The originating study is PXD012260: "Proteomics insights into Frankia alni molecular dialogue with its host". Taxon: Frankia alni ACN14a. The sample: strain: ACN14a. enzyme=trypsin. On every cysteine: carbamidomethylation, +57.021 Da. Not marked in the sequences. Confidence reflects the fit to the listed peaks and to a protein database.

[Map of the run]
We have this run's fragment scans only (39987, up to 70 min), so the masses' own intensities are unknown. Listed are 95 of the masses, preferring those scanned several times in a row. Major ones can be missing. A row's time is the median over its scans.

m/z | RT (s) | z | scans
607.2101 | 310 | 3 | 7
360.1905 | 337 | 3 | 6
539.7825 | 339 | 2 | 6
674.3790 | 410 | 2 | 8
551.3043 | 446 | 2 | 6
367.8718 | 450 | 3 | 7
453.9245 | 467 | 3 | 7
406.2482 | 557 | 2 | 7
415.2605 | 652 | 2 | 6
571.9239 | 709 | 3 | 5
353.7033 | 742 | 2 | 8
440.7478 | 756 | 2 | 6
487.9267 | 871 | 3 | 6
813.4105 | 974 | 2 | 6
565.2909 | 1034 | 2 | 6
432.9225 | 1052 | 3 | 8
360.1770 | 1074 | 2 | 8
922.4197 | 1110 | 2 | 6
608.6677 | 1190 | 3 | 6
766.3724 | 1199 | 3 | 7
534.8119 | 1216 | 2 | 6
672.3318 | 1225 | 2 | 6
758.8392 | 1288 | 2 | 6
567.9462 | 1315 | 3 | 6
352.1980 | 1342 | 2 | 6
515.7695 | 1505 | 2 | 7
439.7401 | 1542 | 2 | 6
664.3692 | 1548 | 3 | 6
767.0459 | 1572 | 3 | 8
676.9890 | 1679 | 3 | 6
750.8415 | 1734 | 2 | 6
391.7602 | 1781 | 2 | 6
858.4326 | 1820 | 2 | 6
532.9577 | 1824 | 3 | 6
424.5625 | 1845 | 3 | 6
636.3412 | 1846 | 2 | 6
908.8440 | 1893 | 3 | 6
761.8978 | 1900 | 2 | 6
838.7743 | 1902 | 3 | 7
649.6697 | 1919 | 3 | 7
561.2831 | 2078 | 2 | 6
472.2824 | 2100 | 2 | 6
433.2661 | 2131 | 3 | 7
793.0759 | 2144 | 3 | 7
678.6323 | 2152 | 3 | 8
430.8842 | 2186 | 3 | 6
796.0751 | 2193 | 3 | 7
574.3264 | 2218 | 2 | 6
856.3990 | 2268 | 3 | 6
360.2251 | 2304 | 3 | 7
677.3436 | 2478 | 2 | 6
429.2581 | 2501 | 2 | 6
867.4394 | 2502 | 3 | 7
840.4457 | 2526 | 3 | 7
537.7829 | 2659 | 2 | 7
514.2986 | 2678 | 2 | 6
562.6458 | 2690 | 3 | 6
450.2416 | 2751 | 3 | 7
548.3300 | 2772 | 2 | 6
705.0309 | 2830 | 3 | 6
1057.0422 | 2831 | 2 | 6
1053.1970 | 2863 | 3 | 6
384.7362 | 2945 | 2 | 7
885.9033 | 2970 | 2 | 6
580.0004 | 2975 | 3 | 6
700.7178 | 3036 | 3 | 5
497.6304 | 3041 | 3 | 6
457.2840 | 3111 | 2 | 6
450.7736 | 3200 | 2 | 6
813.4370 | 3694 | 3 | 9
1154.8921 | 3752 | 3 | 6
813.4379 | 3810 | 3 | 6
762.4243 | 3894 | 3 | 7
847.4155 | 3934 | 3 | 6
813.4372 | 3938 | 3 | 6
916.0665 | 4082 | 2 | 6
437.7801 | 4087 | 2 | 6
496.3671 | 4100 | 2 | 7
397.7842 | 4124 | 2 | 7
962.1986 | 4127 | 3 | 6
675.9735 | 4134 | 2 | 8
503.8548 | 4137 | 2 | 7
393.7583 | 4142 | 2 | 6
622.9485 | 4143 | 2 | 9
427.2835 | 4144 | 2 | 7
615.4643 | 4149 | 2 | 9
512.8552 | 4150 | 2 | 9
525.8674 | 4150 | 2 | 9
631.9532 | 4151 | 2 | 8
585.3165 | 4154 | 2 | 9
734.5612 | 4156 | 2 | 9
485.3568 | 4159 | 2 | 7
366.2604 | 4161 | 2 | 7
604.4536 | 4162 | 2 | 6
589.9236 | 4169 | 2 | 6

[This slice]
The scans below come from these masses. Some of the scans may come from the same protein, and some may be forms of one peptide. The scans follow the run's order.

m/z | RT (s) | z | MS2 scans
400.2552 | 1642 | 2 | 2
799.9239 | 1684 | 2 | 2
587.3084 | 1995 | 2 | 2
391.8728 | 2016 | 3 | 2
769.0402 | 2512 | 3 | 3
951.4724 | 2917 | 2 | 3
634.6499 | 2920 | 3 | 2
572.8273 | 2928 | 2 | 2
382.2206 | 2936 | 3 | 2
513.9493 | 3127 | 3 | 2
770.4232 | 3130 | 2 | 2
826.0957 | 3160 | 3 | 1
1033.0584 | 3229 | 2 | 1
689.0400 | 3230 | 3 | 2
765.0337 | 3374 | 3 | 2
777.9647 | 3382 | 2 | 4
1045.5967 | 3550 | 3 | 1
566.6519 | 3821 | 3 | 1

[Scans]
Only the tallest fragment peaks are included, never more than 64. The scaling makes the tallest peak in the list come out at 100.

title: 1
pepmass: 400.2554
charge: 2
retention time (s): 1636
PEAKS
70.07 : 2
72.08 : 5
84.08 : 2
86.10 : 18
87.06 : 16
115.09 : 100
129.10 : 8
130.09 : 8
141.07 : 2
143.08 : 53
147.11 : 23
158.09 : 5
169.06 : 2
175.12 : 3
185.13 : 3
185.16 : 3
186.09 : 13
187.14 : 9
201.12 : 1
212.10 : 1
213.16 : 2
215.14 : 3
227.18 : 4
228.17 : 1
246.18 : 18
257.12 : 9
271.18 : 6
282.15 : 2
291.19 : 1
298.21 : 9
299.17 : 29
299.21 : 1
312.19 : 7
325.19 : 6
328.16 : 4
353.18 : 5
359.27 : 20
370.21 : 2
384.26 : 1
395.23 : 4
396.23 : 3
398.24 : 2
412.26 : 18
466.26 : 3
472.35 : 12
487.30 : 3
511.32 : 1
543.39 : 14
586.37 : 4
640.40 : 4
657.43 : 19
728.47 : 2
Assigned peaks: y1 +K at 147.11, y2 +V at 246.18, y3 +L at 359.27, y4 +L at 472.35, y5 +A at 543.39, y6 +N at 657.43, y7 +A at 728.47, b2 +AA at 143.08, b3 +N at 257.12, b4 +A at 328.16, y1-H2O at 129.10, y1-NH3 at 130.09, y2-H2O at 228.17, y6-NH3 at 640.40, a2 at 115.09, AN-CO internal at 158.09, AL internal at 185.13, LV-CO internal at 185.16, AN internal at 186.09, LV internal at 213.16, LL internal at 227.18, ALL internal at 298.21, NAL internal at 299.17, ANAL internal at 370.21, NALL internal at 412.26, V immonium at 72.08, K-NH3 immonium at 84.08, L/I immonium at 86.10, N immonium at 87.06
Hits:
* AANALLVK | 99%

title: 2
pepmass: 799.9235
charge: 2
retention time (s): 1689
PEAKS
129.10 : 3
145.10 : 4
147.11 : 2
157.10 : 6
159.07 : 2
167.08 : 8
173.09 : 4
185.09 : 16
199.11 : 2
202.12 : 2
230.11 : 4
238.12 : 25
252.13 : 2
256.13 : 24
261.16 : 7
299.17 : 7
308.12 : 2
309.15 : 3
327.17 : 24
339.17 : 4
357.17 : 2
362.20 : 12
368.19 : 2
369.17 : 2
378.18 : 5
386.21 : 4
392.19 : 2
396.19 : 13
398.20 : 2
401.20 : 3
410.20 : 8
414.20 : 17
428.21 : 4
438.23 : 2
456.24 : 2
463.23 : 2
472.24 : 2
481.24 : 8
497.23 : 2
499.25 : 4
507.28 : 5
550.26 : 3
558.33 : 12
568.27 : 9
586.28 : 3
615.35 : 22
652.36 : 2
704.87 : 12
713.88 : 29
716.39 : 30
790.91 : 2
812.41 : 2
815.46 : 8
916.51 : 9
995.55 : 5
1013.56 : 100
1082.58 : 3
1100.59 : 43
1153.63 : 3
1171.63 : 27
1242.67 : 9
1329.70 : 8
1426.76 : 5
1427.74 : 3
Assigned peaks: y6 at 652.36, y11 at 1153.63, b4 at 309.15, y14-H2O at 1426.76, y14-NH3 at 1427.74, y14-H2O++ at 713.88, b5-H2O at 428.21, prec-H2O++ at 790.91
Hits:
* GPGPHPPVAHGSVPHR | 35%
* another sequence or form | 65%

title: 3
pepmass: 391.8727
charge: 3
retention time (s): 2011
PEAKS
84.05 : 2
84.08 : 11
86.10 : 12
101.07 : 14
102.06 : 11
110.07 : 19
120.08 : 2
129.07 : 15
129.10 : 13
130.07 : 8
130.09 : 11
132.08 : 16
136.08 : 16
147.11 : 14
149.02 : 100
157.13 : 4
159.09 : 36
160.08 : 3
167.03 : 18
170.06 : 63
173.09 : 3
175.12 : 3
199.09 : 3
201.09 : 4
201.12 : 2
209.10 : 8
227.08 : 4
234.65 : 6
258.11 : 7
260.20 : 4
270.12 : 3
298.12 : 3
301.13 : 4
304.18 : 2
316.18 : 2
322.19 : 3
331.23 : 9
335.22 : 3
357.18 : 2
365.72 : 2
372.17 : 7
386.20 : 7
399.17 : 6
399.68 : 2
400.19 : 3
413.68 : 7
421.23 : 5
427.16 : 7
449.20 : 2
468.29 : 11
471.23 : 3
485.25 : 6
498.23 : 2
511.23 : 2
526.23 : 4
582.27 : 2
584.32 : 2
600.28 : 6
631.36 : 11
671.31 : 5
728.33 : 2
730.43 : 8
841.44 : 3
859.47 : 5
Assigned peaks: y1 +K at 147.11, y2 +L at 260.20, y3 +A at 331.23, y4 +H at 468.29, y4++ at 234.65, y5 +Y at 631.36, y5++ at 316.18, y6 +V at 730.43, y6++ at 365.72, y7 +E at 859.47, y1-H2O at 129.10, y1-NH3 at 130.09, y7-H2O++ at 421.23, prec-NH3+++ at 386.20, GAE internal at 258.11, HAL internal at 322.19, GAEV internal at 357.18, YHA internal at 372.17, VYH internal at 400.19, VYHA internal at 471.23, YHAL internal at 485.25, E-H2O immonium at 84.05, K-NH3 immonium at 84.08, L/I immonium at 86.10, E immonium at 102.06, H immonium at 110.07, Y immonium at 136.08, W immonium at 159.09
Hits:
* WGAEVYHALK | 99%

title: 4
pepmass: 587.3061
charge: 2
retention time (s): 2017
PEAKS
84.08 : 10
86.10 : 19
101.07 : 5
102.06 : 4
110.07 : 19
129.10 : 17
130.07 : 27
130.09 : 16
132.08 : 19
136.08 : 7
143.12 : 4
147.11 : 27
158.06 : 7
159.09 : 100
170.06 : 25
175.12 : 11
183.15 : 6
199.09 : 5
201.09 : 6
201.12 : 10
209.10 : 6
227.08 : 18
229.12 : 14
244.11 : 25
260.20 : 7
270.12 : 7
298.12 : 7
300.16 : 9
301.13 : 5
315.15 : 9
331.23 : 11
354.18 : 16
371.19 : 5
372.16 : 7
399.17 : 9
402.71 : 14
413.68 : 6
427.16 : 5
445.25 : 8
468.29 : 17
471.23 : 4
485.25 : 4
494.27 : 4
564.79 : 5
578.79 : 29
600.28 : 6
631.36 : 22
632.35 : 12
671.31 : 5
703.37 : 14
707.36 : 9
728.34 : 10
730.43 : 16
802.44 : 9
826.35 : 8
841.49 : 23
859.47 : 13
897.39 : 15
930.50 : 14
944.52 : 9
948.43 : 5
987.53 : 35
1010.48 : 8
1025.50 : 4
The same neutral mass as scan 3, at another charge and at about the same time. The peaks in common include that scan's y1, y2, y3, y4, y5, y6 and y7.
Assigned peaks: y1 +K at 147.11, y2 +L at 260.20, y3 +A at 331.23, y4 +H at 468.29, y5 +Y at 631.36, y6 +V at 730.43, y7 +E at 859.47, y8 +A at 930.50, y9 +G at 987.53, y9++ at 494.27, b2 +WG at 244.11, b3 +A at 315.15, y1-H2O at 129.10, y1-NH3 at 130.09, prec-NH3++ at 578.79, AE internal at 201.09, HA internal at 209.10, YH internal at 301.13, VYHA internal at 471.23, YHAL internal at 485.25, K-NH3 immonium at 84.08, L/I immonium at 86.10, E immonium at 102.06, H immonium at 110.07, Y immonium at 136.08, W immonium at 159.09
Hits:
* WGAEVYHALK | 99%
Further peaks fit a co-eluting peptide: VEAAVAASLADR, charge 2, m/z 586.82; its peaks: y1 at 175.12, b2 at 229.12, b3 at 300.16, b4 at 371.19, y7 at 703.37, y8 at 802.44, y10 at 944.52

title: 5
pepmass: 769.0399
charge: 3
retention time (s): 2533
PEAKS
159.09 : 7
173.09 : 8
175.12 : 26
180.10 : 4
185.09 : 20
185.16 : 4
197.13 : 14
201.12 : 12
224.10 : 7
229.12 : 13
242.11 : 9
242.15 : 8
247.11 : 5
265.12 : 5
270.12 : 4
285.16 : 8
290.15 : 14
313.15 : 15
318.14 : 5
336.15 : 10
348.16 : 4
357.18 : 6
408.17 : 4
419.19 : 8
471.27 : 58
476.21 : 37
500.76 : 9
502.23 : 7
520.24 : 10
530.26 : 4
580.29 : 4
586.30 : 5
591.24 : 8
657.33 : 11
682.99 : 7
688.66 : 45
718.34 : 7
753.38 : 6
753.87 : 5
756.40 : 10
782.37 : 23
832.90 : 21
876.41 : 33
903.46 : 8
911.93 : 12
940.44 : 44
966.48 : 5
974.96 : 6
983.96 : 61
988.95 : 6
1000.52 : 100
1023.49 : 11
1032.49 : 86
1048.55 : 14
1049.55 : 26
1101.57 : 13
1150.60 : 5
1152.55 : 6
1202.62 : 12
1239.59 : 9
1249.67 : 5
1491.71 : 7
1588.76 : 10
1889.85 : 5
Assigned peaks: y1 +R at 175.12, y2 +D at 290.15, y3 +E at 419.19, y4 +G at 476.21, y5 +D at 591.24, y10++ at 580.29, y12++ +FE at 718.34, y13++ +A at 753.87, y14++ +G at 782.37, y15++ +T at 832.90, y16++ +S at 876.41, y17++ +A at 911.93, y18++ +G at 940.44, y19++ +S at 983.96, y20++ +P at 1032.49, y20+++ at 688.66, b3 +AAV at 242.15, y19-H2O++ at 974.96, y20-H2O++ at 1023.49, PS internal at 185.09, VP internal at 197.13, VE-CO internal at 201.12, PSG-H2O internal at 224.10, VE internal at 229.12, PSG internal at 242.11, PSGA internal at 313.15, AFE internal at 348.16
Hits:
* AAVPSGASTGAFEAVELRDGEDR | 99%
Further peaks fit a co-eluting peptide: TAYTTPFVADPAQR, charge 2, m/z 769.39; its peaks: b2 at 173.09, b3 at 336.15, y4 at 471.27, y5 at 586.30, y6 at 657.33, y7 at 756.40, y8 at 903.46, y9 at 1000.52, y10 at 1101.57, y11 at 1202.62

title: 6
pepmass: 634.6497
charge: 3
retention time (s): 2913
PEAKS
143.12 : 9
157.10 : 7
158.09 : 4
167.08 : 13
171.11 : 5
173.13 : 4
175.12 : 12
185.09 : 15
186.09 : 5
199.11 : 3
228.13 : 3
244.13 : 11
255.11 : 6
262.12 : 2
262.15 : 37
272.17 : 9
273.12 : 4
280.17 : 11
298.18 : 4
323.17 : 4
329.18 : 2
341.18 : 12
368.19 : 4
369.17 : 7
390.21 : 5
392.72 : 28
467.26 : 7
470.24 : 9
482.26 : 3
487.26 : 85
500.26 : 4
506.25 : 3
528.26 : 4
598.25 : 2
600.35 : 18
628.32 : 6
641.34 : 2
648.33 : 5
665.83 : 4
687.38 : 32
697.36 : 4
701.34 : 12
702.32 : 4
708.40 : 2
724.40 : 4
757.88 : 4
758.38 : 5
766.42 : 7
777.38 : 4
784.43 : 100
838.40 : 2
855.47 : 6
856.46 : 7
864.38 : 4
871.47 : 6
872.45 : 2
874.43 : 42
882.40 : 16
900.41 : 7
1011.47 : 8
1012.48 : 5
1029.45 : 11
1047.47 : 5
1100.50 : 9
Assigned peaks: y1 +R at 175.12, y3 +TN at 390.21, y4 +P at 487.26, y4++ at 244.13, y5 +L at 600.35, y6 +S at 687.38, y7 +P at 784.43, y7++ at 392.72, y8 +A at 855.47, b2 +GL at 171.11, b3 +G at 228.13, b4 +T at 329.18, b11 at 900.41, b12 +F at 1047.47, y1-NH3 at 158.09, y4-NH3 at 470.24, y7-H2O at 766.42, b5-H2O at 368.19, b6-H2O at 467.26, b11-H2O at 882.40, b13-H2O at 1100.50, a2 at 143.12, GV internal at 157.10, PS-H2O internal at 167.08, PS internal at 185.09, PT internal at 199.11, GGF internal at 262.12, PSL-H2O internal at 280.17, PSL internal at 298.18
Hits:
* GLGTGVGDEGGFAPSLPTNR | 99%
Further peaks fit a co-eluting peptide: QGSLLATAFHPELTGDSR, charge 3, m/z 633.99; its peaks: b2 at 186.09, y2 at 262.15, b3 at 273.12, y6 at 648.33, y7 at 777.38, y8 at 874.43

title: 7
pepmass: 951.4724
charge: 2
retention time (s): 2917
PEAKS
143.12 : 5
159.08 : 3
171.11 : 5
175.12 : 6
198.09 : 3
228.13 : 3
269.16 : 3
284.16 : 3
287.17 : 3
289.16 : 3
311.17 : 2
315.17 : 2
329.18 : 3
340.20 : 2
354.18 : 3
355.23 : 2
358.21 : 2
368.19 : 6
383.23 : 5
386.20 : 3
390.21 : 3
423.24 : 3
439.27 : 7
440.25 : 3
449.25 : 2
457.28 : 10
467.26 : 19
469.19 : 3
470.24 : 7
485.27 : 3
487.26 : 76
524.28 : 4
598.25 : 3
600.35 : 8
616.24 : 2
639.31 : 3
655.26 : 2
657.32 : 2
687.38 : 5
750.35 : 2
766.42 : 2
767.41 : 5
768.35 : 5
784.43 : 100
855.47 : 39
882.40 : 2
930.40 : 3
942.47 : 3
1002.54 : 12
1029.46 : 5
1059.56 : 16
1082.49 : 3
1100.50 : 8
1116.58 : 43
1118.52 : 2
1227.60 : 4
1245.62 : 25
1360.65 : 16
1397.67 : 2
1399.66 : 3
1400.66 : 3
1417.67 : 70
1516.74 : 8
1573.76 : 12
Same neutral mass as scan 6, in a different charge state and at about the same time. Recurring here: scan 6's b4, y1, y3, y4, y5, y6, y7 and y8.
Assigned peaks: y1 +R at 175.12, y2 +N at 289.16, y3 +T at 390.21, y4 +P at 487.26, y5 +L at 600.35, y6 +S at 687.38, y7 +P at 784.43, y8 +A at 855.47, y9 +F at 1002.54, y10 +G at 1059.56, y11 +G at 1116.58, y12 +E at 1245.62, y13 +D at 1360.65, y14 +G at 1417.67, y15 +V at 1516.74, y16 +G at 1573.76, b2 +GL at 171.11, b3 +G at 228.13, b4 +T at 329.18, b5 +G at 386.20, b6 +V at 485.27, b8 +GD at 657.32, b13 at 1118.52, y4-NH3 at 470.24, y7-H2O at 766.42, y7-NH3 at 767.41, y12-H2O at 1227.60, y14-H2O at 1399.66, y14-NH3 at 1400.66, b4-H2O at 311.17, b5-H2O at 368.19, b6-H2O at 467.26, b7-H2O at 524.28, b8-H2O at 639.31, b9-H2O at 768.35, b11-H2O at 882.40, b12-H2O at 1029.46, b13-H2O at 1100.50, b16-H2O at 1397.67, a2 at 143.12, a5 at 358.21, a6 at 457.28, prec-H2O++ at 942.47, GT internal at 159.08, GTGV internal at 315.17
Hits:
* GLGTGVGDEGGFAPSLPTNR | 99%

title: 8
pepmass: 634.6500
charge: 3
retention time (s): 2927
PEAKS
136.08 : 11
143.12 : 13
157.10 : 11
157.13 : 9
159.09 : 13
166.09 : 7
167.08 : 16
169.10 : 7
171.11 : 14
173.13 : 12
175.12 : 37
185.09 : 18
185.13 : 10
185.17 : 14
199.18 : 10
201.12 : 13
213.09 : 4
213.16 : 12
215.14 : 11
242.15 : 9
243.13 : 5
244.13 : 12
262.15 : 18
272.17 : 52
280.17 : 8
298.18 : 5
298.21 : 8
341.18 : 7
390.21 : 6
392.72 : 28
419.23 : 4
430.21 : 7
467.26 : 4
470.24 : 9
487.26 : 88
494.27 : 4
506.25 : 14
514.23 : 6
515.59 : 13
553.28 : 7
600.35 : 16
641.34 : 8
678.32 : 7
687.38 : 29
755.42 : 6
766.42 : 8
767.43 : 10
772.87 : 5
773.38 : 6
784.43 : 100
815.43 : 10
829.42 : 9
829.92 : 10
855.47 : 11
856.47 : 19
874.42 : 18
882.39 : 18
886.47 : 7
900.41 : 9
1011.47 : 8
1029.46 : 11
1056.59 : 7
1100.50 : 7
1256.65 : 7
The same precursor as scan 6 and at about the same time. Shared peaks include scan 6's y3, y4, y4++, y5, y6, y7, y7++ and y8.
Assigned peaks: y1 +R at 175.12, y3 +TN at 390.21, y4 +P at 487.26, y4++ at 244.13, y5 +L at 600.35, y6 +S at 687.38, y7 +P at 784.43, y7++ at 392.72, y8 +A at 855.47, b2 +GL at 171.11, b11 at 900.41, y4-NH3 at 470.24, y7-H2O at 766.42, y8-H2O++ at 419.23, b6-H2O at 467.26, b11-H2O at 882.39, b12-H2O at 1029.46, b13-H2O at 1100.50, a2 at 143.12, GV internal at 157.10, PS-H2O internal at 167.08, AP internal at 169.10, SL-CO internal at 173.13, PS internal at 185.09, SL internal at 201.12, PSL-H2O internal at 280.17, PSL internal at 298.18
Hits:
* GLGTGVGDEGGFAPSLPTNR | 90%

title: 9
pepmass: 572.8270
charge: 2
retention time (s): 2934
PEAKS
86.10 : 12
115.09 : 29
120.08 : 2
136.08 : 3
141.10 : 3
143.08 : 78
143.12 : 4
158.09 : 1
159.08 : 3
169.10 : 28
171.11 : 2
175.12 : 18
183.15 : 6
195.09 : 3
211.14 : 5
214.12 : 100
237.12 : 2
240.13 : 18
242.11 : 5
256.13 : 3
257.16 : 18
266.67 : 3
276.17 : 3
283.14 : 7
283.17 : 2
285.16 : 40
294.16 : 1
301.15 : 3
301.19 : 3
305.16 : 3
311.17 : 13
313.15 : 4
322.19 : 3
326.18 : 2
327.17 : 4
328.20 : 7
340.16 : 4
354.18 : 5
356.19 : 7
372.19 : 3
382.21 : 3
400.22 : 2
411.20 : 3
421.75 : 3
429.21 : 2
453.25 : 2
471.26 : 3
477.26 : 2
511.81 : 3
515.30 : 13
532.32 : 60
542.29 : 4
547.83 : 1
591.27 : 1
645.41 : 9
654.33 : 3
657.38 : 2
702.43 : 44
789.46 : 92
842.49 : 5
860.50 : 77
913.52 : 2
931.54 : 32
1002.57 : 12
Assigned peaks: y1 +R at 175.12, y2 +F at 322.19, y4 +PL at 532.32, y5 +L at 645.41, y6 +G at 702.43, y7 +S at 789.46, y8 +A at 860.50, y9 +A at 931.54, y10 +A at 1002.57, b2 +AA at 143.08, b3 +A at 214.12, b4 +A at 285.16, b5 +A at 356.19, y1-NH3 at 158.09, y2-NH3 at 305.16, y4-NH3 at 515.30, y8-H2O at 842.49, y8-H2O++ at 421.75, y9-H2O at 913.52, a2 at 115.09, a4 at 257.16, a5 at 328.20, GL-CO internal at 143.12, AS internal at 159.08, GL internal at 171.11, LP-CO internal at 183.15, LP internal at 211.14, AAAS internal at 301.15, L/I immonium at 86.10, F immonium at 120.08
Hits:
* AAAAASGLPLFR | 99%

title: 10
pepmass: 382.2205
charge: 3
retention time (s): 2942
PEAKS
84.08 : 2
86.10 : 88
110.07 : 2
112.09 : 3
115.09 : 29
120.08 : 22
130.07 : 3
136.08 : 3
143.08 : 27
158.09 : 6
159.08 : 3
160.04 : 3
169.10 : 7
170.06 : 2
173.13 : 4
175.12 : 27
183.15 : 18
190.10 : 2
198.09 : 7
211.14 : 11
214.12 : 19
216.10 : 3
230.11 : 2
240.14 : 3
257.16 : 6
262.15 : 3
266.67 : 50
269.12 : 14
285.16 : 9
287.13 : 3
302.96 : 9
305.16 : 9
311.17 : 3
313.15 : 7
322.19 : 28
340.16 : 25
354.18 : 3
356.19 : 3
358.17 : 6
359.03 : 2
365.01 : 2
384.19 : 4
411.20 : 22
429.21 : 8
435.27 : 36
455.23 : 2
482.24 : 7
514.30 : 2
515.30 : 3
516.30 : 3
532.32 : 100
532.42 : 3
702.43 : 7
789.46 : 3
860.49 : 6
Same neutral mass as scan 9, at another charge and at about the same time. Recurring here: that scan's b4, b5, y1, y2, y4, y6, y7 and y8.
Assigned peaks: y1 +R at 175.12, y2 +F at 322.19, y3 +L at 435.27, y4 +P at 532.32, y4++ at 266.67, y6 +GL at 702.43, y7 +S at 789.46, y8 +A at 860.49, b2 +AA at 143.08, b3 +A at 214.12, b4 +A at 285.16, b5 +A at 356.19, y1-NH3 at 158.09, y2-NH3 at 305.16, y4-NH3 at 515.30, b7-H2O at 482.24, a2 at 115.09, a4 at 257.16, AS internal at 159.08, LP-CO internal at 183.15, ASG-H2O internal at 198.09, LP internal at 211.14, ASG internal at 216.10, AASG internal at 287.13, L/I immonium at 86.10, R-NH3 immonium at 112.09, F immonium at 120.08
Hits:
* AAAAASGLPLFR | 99%

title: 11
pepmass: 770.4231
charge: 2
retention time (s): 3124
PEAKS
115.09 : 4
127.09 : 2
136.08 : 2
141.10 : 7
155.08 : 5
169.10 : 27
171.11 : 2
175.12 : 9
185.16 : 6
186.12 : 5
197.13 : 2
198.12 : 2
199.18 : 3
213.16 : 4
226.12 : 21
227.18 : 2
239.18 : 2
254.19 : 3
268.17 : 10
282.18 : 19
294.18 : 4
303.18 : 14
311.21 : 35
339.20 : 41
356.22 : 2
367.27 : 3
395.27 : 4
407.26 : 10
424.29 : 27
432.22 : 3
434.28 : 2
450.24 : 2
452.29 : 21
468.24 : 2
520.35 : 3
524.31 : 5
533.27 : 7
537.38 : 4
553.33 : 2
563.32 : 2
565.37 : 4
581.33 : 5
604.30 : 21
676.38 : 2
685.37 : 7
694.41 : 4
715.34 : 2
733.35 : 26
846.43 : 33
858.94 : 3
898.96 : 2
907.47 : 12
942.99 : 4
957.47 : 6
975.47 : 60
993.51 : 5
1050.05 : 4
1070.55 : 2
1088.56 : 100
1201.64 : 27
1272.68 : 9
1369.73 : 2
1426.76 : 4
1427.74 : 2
Assigned peaks: y1 +R at 175.12, y2 +Q at 303.18, y3 +E at 432.22, y4 +T at 533.27, y5 +A at 604.30, y6 +E at 733.35, y7 +L at 846.43, y8 +E at 975.47, y9 +I at 1088.56, y10 +I at 1201.64, y11 +A at 1272.68, y12 +P at 1369.73, y12++ at 685.37, y13 +G at 1426.76, b2 +IG at 171.11, b3 +P at 268.17, b4 +A at 339.20, b5 +I at 452.29, b6 +I at 565.37, b7 +E at 694.41, y6-H2O at 715.34, y8-H2O at 957.47, y9-H2O at 1070.55, b5-H2O at 434.28, a4 at 311.21, a5 at 424.29, a6 at 537.38, GP-CO internal at 127.09, PA-CO internal at 141.10, GP internal at 155.08, PA internal at 169.10, II-CO internal at 199.18, GPA internal at 226.12, II internal at 227.18, PAI internal at 282.18, IIE internal at 356.22, PAII internal at 395.27, PAIIE internal at 524.31
Hits:
* IGPAIIELEATEQR | 99%

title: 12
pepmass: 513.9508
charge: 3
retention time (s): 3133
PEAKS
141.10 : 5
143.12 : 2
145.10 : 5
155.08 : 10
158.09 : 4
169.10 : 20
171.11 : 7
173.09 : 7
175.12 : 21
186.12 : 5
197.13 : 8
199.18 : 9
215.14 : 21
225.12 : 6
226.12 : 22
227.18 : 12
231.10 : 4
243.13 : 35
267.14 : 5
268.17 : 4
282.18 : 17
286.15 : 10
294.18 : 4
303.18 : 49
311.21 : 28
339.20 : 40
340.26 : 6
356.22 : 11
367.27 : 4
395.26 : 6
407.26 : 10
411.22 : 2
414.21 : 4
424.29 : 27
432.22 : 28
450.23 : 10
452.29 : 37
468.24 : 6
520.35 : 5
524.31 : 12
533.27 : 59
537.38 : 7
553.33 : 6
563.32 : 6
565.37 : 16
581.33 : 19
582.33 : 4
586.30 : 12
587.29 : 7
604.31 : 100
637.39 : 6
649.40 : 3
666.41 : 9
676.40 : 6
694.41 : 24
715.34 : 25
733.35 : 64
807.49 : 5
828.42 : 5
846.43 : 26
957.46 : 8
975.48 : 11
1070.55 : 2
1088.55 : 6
Same neutral mass as scan 11, at another charge and at about the same time. Recurring here: that scan's y2, y3, y4, y5, y6, y7, y8 and y9.
Assigned peaks: y1 +R at 175.12, y2 +Q at 303.18, y3 +E at 432.22, y4 +T at 533.27, y4++ at 267.14, y5 +A at 604.31, y6 +E at 733.35, y7 +L at 846.43, y8 +E at 975.48, y9 +I at 1088.55, b2 +IG at 171.11, b3 +P at 268.17, b4 +A at 339.20, b5 +I at 452.29, b6 +I at 565.37, b7 +E at 694.41, b8 +L at 807.49, y1-NH3 at 158.09, y2-NH3 at 286.15, y3-H2O at 414.21, y5-H2O at 586.30, y6-H2O at 715.34, y7-H2O at 828.42, y8-H2O at 957.46, y9-H2O at 1070.55, b7-H2O at 676.40, a2 at 143.12, a4 at 311.21, a5 at 424.29, a6 at 537.38, a7 at 666.41, PA-CO internal at 141.10, AT-CO internal at 145.10, GP internal at 155.08, PA internal at 169.10, AT internal at 173.09, II-CO internal at 199.18, IE-CO internal at 215.14, IE-H2O internal at 225.12, GPA internal at 226.12, II internal at 227.18, TE internal at 231.10, IE internal at 243.13, PAI internal at 282.18, IIE internal at 356.22, PAII internal at 395.26, PAIIE internal at 524.31, PAIIEL internal at 637.39
Hits:
* IGPAIIELEATEQR | 99%

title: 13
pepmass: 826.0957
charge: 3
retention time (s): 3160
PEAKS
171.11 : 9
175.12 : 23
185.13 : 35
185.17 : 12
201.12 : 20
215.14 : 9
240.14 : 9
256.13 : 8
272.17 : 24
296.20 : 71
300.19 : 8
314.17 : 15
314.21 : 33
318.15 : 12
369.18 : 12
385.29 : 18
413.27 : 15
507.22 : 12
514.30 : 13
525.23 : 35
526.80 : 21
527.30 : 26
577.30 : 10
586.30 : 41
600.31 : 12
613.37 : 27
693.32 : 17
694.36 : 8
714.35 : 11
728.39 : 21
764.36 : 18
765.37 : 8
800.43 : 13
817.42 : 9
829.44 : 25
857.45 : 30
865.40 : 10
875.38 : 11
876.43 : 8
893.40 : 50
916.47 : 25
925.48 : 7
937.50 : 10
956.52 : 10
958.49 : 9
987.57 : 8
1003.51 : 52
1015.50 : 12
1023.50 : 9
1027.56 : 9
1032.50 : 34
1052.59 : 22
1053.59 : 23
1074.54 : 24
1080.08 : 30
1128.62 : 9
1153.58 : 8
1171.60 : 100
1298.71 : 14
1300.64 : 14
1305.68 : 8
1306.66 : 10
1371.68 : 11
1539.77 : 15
Assigned peaks: y1 +R at 175.12, y2 +P at 272.17, y4 +EL at 514.30, y5 +V at 613.37, y6 +D at 728.39, y7 +T at 829.44, y8 +S at 916.47, y9 +S at 1003.51, y10 +A at 1074.54, y11 +P at 1171.60, y11++ at 586.30, y12 +E at 1300.64, y13 +A at 1371.68, y15 +PA at 1539.77, y21++ at 1032.50, b2 +IS at 201.12, b3 +L at 314.21, b4 +V at 413.27, b10 at 937.50, b14 at 1305.68, y11-H2O at 1153.58, y11-H2O++ at 577.30, y21-H2O++ at 1023.50, b3-H2O at 296.20, PAA internal at 240.14, PAS internal at 256.13, SLV internal at 300.19, EPAA internal at 369.18, PGSGPE internal at 525.23
Hits:
* ISLVPGSGPEPAAEPASSTDVELPR | 90%

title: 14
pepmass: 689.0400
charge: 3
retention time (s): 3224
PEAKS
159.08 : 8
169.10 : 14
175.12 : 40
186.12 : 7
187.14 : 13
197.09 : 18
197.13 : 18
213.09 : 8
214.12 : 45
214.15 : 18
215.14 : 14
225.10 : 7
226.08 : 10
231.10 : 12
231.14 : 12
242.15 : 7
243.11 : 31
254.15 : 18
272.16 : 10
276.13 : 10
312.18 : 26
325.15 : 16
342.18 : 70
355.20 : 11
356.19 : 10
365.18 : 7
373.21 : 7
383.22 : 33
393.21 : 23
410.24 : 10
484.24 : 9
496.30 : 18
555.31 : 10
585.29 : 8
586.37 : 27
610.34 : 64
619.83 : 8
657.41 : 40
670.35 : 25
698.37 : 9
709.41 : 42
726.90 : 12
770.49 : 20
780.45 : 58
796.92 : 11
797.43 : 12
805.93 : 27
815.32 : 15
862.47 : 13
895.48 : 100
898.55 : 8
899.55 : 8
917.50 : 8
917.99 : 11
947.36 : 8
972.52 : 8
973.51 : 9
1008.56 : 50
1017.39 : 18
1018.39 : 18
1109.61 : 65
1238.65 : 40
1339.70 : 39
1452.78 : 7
Assigned peaks: y1 +R at 175.12, y2 +H at 312.18, y3 +A at 383.22, y4 +L at 496.30, y5 +N at 610.34, y6 +V at 709.41, y7 +A at 780.45, y8 +D at 895.48, y9 +L at 1008.56, y10 +T at 1109.61, y10++ at 555.31, y11 +E at 1238.65, y11++ at 619.83, y12 +T at 1339.70, y12++ at 670.35, y13 +L at 1452.78, y13++ at 726.90, y15++ +GT at 805.93, y16++ +I at 862.47, b2 +VN at 214.12, b3 +Q at 342.18, y15-H2O++ at 796.92, y17-H2O++ at 917.50, y17-NH3++ at 917.99, b2-NH3 at 197.09, b3-NH3 at 325.15, a2 at 186.12, GT internal at 159.08, TL-CO internal at 187.14, TL-H2O internal at 197.13, TE-H2O internal at 213.09, QI-CO internal at 214.15, TL internal at 215.14, TE internal at 231.10, QI internal at 242.15, NQ internal at 243.11, IGT-H2O internal at 254.15, IGT internal at 272.16, NQI internal at 356.19, GTLT internal at 373.21, y15-H2O++ isotope at 797.43
Hits:
* VNQIGTLTETLDAVNLAHR | 99%

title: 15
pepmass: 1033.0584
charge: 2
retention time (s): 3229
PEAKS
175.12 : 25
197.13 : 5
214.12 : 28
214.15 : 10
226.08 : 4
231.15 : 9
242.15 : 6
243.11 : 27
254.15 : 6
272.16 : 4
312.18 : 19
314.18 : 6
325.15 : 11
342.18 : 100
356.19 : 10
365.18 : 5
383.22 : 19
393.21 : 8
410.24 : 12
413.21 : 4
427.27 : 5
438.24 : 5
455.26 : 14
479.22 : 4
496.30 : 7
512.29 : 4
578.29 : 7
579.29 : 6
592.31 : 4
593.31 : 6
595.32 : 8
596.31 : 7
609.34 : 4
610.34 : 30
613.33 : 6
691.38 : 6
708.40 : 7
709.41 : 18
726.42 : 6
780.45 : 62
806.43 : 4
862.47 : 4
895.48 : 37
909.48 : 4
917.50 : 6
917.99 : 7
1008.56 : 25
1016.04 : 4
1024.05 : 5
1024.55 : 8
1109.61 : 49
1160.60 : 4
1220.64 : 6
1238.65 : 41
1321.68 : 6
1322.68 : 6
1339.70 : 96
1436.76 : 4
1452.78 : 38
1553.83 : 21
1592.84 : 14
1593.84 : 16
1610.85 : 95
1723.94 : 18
Same neutral mass as scan 14, in a different charge state and at about the same time. The peaks in common include scan 14's y7, y8, y9, y10, y11, y12, y13 and y16++.
Assigned peaks: y1 +R at 175.12, y2 +H at 312.18, y3 +A at 383.22, y4 +L at 496.30, y5 +N at 610.34, y6 +V at 709.41, y7 +A at 780.45, y8 +D at 895.48, y9 +L at 1008.56, y10 +T at 1109.61, y11 +E at 1238.65, y12 +T at 1339.70, y13 +L at 1452.78, y14 +T at 1553.83, y15 +G at 1610.85, y16 +I at 1723.94, y16++ at 862.47, b2 +VN at 214.12, b3 +Q at 342.18, b4 +I at 455.26, b5 +G at 512.29, b6 +T at 613.33, b7 +L at 726.42, y5-NH3 at 593.31, y11-H2O at 1220.64, y12-H2O at 1321.68, y12-NH3 at 1322.68, y15-H2O at 1592.84, y15-NH3 at 1593.84, y17-H2O++ at 917.50, y17-NH3++ at 917.99, b3-NH3 at 325.15, b4-NH3 at 438.24, b6-H2O at 595.32, b6-NH3 at 596.31, b7-H2O at 708.40, a3 at 314.18, a4 at 427.27, prec-H2O++ at 1024.05, prec-NH3++ at 1024.55, QI-CO internal at 214.15, QI internal at 242.15, NQ internal at 243.11, IGT-H2O internal at 254.15, IGT internal at 272.16, NQI internal at 356.19, NQIG internal at 413.21
Hits:
* VNQIGTLTETLDAVNLAHR | 99%

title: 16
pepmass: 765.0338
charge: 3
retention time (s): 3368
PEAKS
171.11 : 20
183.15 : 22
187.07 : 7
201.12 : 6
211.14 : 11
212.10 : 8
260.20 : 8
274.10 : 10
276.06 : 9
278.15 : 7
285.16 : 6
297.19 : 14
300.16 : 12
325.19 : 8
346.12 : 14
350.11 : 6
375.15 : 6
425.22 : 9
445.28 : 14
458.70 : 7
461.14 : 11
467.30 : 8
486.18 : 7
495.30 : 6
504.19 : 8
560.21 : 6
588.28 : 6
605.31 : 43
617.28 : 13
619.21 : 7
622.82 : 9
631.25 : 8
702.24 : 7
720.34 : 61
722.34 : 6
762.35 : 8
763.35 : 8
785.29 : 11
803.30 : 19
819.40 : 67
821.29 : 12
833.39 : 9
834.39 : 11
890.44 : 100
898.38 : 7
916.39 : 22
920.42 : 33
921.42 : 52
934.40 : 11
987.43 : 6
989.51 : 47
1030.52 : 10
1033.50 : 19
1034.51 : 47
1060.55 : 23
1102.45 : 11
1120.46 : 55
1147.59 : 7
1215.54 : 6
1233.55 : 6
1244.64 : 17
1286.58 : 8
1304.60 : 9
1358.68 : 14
Assigned peaks: y2 +IK at 260.20, y4 +GQ at 445.28, y5 +C at 605.31, y6 +D at 720.34, y7 +V at 819.40, y8 +A at 890.44, y9 +V at 989.51, y10 +A at 1060.55, b3 +SGE at 274.10, b4 +T at 375.15, b5 +E at 504.19, b9 at 934.40, b11 +AD at 1120.46, b12 +L at 1233.55, b13 +A at 1304.60, y5-NH3 at 588.28, b5-H2O at 486.18, b8-H2O at 803.30, b9-H2O at 916.39, b10-H2O at 987.43, b11-H2O at 1102.45, b12-H2O at 1215.54, b13-H2O at 1286.58, AV internal at 171.11, GE internal at 187.07, DC internal at 276.06, IAD internal at 300.16, CGQ internal at 346.12, DCGQ internal at 461.14
Hits:
* SGETEDTTIADLAVAVDCGQIK | 99%

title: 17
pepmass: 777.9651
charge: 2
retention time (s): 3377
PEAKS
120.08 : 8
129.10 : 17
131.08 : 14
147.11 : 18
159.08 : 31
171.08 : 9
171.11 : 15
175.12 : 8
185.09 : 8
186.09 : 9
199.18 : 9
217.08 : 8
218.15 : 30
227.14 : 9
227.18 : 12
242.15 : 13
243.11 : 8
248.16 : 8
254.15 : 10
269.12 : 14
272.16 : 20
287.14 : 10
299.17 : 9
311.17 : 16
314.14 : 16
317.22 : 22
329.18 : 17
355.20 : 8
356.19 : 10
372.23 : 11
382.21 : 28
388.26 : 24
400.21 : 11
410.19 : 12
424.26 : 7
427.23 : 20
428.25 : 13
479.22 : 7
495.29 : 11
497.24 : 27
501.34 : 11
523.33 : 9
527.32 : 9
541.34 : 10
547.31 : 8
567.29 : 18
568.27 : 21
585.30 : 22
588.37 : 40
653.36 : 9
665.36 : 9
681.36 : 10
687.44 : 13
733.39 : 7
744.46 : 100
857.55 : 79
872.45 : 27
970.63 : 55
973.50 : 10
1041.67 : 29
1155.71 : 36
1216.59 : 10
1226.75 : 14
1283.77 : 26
Assigned peaks: y1 +K at 147.11, y2 +A at 218.15, y3 +V at 317.22, y4 +A at 388.26, y5 +L at 501.34, y6 +S at 588.37, y7 +V at 687.44, y8 +G at 744.46, y9 +L at 857.55, y10 +L at 970.63, y11 +A at 1041.67, y12 +N at 1155.71, y13 +A at 1226.75, y14 +G at 1283.77, b2 +SA at 159.08, b3 +L at 272.16, b4 +G at 329.18, b7 +ANA at 585.30, y1-H2O at 129.10, b3-H2O at 254.15, b4-H2O at 311.17, b5-H2O at 382.21, b6-NH3 at 497.24, b7-H2O at 567.29, b7-NH3 at 568.27, b8-NH3 at 681.36, a2 at 131.08, LG internal at 171.11, AN internal at 186.09, LL-CO internal at 199.18, LL internal at 227.18, ALG internal at 242.15, GAN internal at 243.11, NAL internal at 299.17, GANA internal at 314.14, LGAN internal at 356.19
Hits:
* SALGANALLGVSLAVAK | 99%

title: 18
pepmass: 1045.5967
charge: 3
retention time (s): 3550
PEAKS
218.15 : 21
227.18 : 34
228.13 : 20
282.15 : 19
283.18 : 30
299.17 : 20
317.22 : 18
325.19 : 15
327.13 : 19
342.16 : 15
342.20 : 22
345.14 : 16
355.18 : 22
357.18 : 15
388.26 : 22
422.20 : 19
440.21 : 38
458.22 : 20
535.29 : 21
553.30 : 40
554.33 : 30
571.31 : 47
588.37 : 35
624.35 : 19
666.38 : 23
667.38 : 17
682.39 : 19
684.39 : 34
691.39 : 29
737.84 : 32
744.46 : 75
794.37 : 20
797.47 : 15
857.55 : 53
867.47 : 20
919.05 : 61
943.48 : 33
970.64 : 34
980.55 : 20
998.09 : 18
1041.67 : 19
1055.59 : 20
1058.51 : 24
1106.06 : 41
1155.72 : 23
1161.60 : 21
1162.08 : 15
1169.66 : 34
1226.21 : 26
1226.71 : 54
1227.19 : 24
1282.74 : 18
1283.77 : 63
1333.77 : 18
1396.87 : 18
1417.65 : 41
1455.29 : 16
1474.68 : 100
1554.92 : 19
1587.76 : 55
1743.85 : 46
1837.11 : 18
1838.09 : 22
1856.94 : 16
Compared with scan 17, this peptide measures about 1579.85 Da heavier. The peaks in common include scan 17's y4, y6, y8, y9, y10, y11, y12 and y14.
Assigned peaks: y2 +AK at 218.15, y3 +V at 317.22, y4 +A at 388.26, y6 +SL at 588.37, y8 +GV at 744.46, y9 +L at 857.55, y10 +L at 970.64, y11 +A at 1041.67, y12 +N at 1155.72, y14 +GA at 1283.77, y15 +L at 1396.87, y17 +SA at 1554.92, y20 +PGK at 1837.11, y20++ at 919.05, y22++ +GT at 998.09, y25++ +DLD at 1169.66, y26++ +I at 1226.21, y27++ +L at 1282.74, b2 +LL at 227.18, b3 +D at 342.20, b5 +QT at 571.31, b6 +L at 684.39, b7 +I at 797.47, b5-H2O at 553.30, b6-H2O at 666.38, PGK internal at 283.18, NAL internal at 299.17, DQT-H2O internal at 327.13, DQT internal at 345.14, LDQ internal at 357.18, LDQT internal at 458.22, PGKSAL internal at 554.33, y26++ isotope at 1226.71
Hits:
* LLDQTLIDLDGTPGKSALGANALLGVSLAVAK | 99%

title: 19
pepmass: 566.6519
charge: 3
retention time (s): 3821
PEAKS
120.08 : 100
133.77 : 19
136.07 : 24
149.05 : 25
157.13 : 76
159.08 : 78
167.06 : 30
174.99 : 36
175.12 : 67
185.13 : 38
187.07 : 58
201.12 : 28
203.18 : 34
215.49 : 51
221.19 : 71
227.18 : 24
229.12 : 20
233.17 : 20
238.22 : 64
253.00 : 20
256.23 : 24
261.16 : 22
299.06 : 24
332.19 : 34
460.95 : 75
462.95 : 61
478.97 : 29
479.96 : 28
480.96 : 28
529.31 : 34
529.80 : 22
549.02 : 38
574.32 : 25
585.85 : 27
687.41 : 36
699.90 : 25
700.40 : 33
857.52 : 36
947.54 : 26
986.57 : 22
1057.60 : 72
Assigned peaks: y1 +R at 175.12, y6 at 687.41, y8 +AV at 857.52, y9 +E at 986.57, y10 +A at 1057.60, y10++ at 529.31, y11++ +I at 585.85, y13++ +DL at 699.90, b2 +DA at 187.07, a2 at 159.08, y13++ isotope at 700.40
Hits:
* DALDLIAEAVDKVGLR | 99%

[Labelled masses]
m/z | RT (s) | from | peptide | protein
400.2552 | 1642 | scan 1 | AANALLVK | eno
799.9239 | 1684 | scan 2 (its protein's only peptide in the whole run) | GPGPHPPVAHGSVPHR (only a guess) | D-amino-acid dehydrogenase (Q0RNR5), if the peptide is right (rests on one peptide)
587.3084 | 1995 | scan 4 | WGAEVYHALK | eno
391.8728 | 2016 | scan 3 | WGAEVYHALK | eno
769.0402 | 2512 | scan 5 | AAVPSGASTGAFEAVELRDGEDR | eno
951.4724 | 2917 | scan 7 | GLGTGVGDEGGFAPSLPTNR | eno
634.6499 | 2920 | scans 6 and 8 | GLGTGVGDEGGFAPSLPTNR | eno
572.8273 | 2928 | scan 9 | AAAAASGLPLFR | eno
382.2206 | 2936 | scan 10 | AAAAASGLPLFR | eno
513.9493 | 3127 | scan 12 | IGPAIIELEATEQR | eno
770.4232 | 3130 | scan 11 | IGPAIIELEATEQR | eno
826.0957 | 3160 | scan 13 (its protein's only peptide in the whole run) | ISLVPGSGPEPAAEPASSTDVELPR | DUF3291 domain-containing protein (Q0RPH8) (rests on one peptide)
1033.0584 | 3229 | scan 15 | VNQIGTLTETLDAVNLAHR | eno
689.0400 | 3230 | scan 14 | VNQIGTLTETLDAVNLAHR | eno
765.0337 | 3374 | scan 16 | SGETEDTTIADLAVAVDCGQIK | eno
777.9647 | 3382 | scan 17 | SALGANALLGVSLAVAK | eno
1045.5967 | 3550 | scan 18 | LLDQTLIDLDGTPGKSALGANALLGVSLAVAK | eno
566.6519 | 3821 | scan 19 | DALDLIAEAVDKVGLR | eno

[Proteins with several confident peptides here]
- Scans 1, 3, 4, 5, 6, 7, 8, 9, 10, 11, 12, 14, 15, 16, 17, 18 and 19: 11 peptides of Enolase (eno, Q0RCG8). These scans cover residues 35-57, 74-131, 180-189, 196-231, 327-353 and 364-385 of its 427 residues.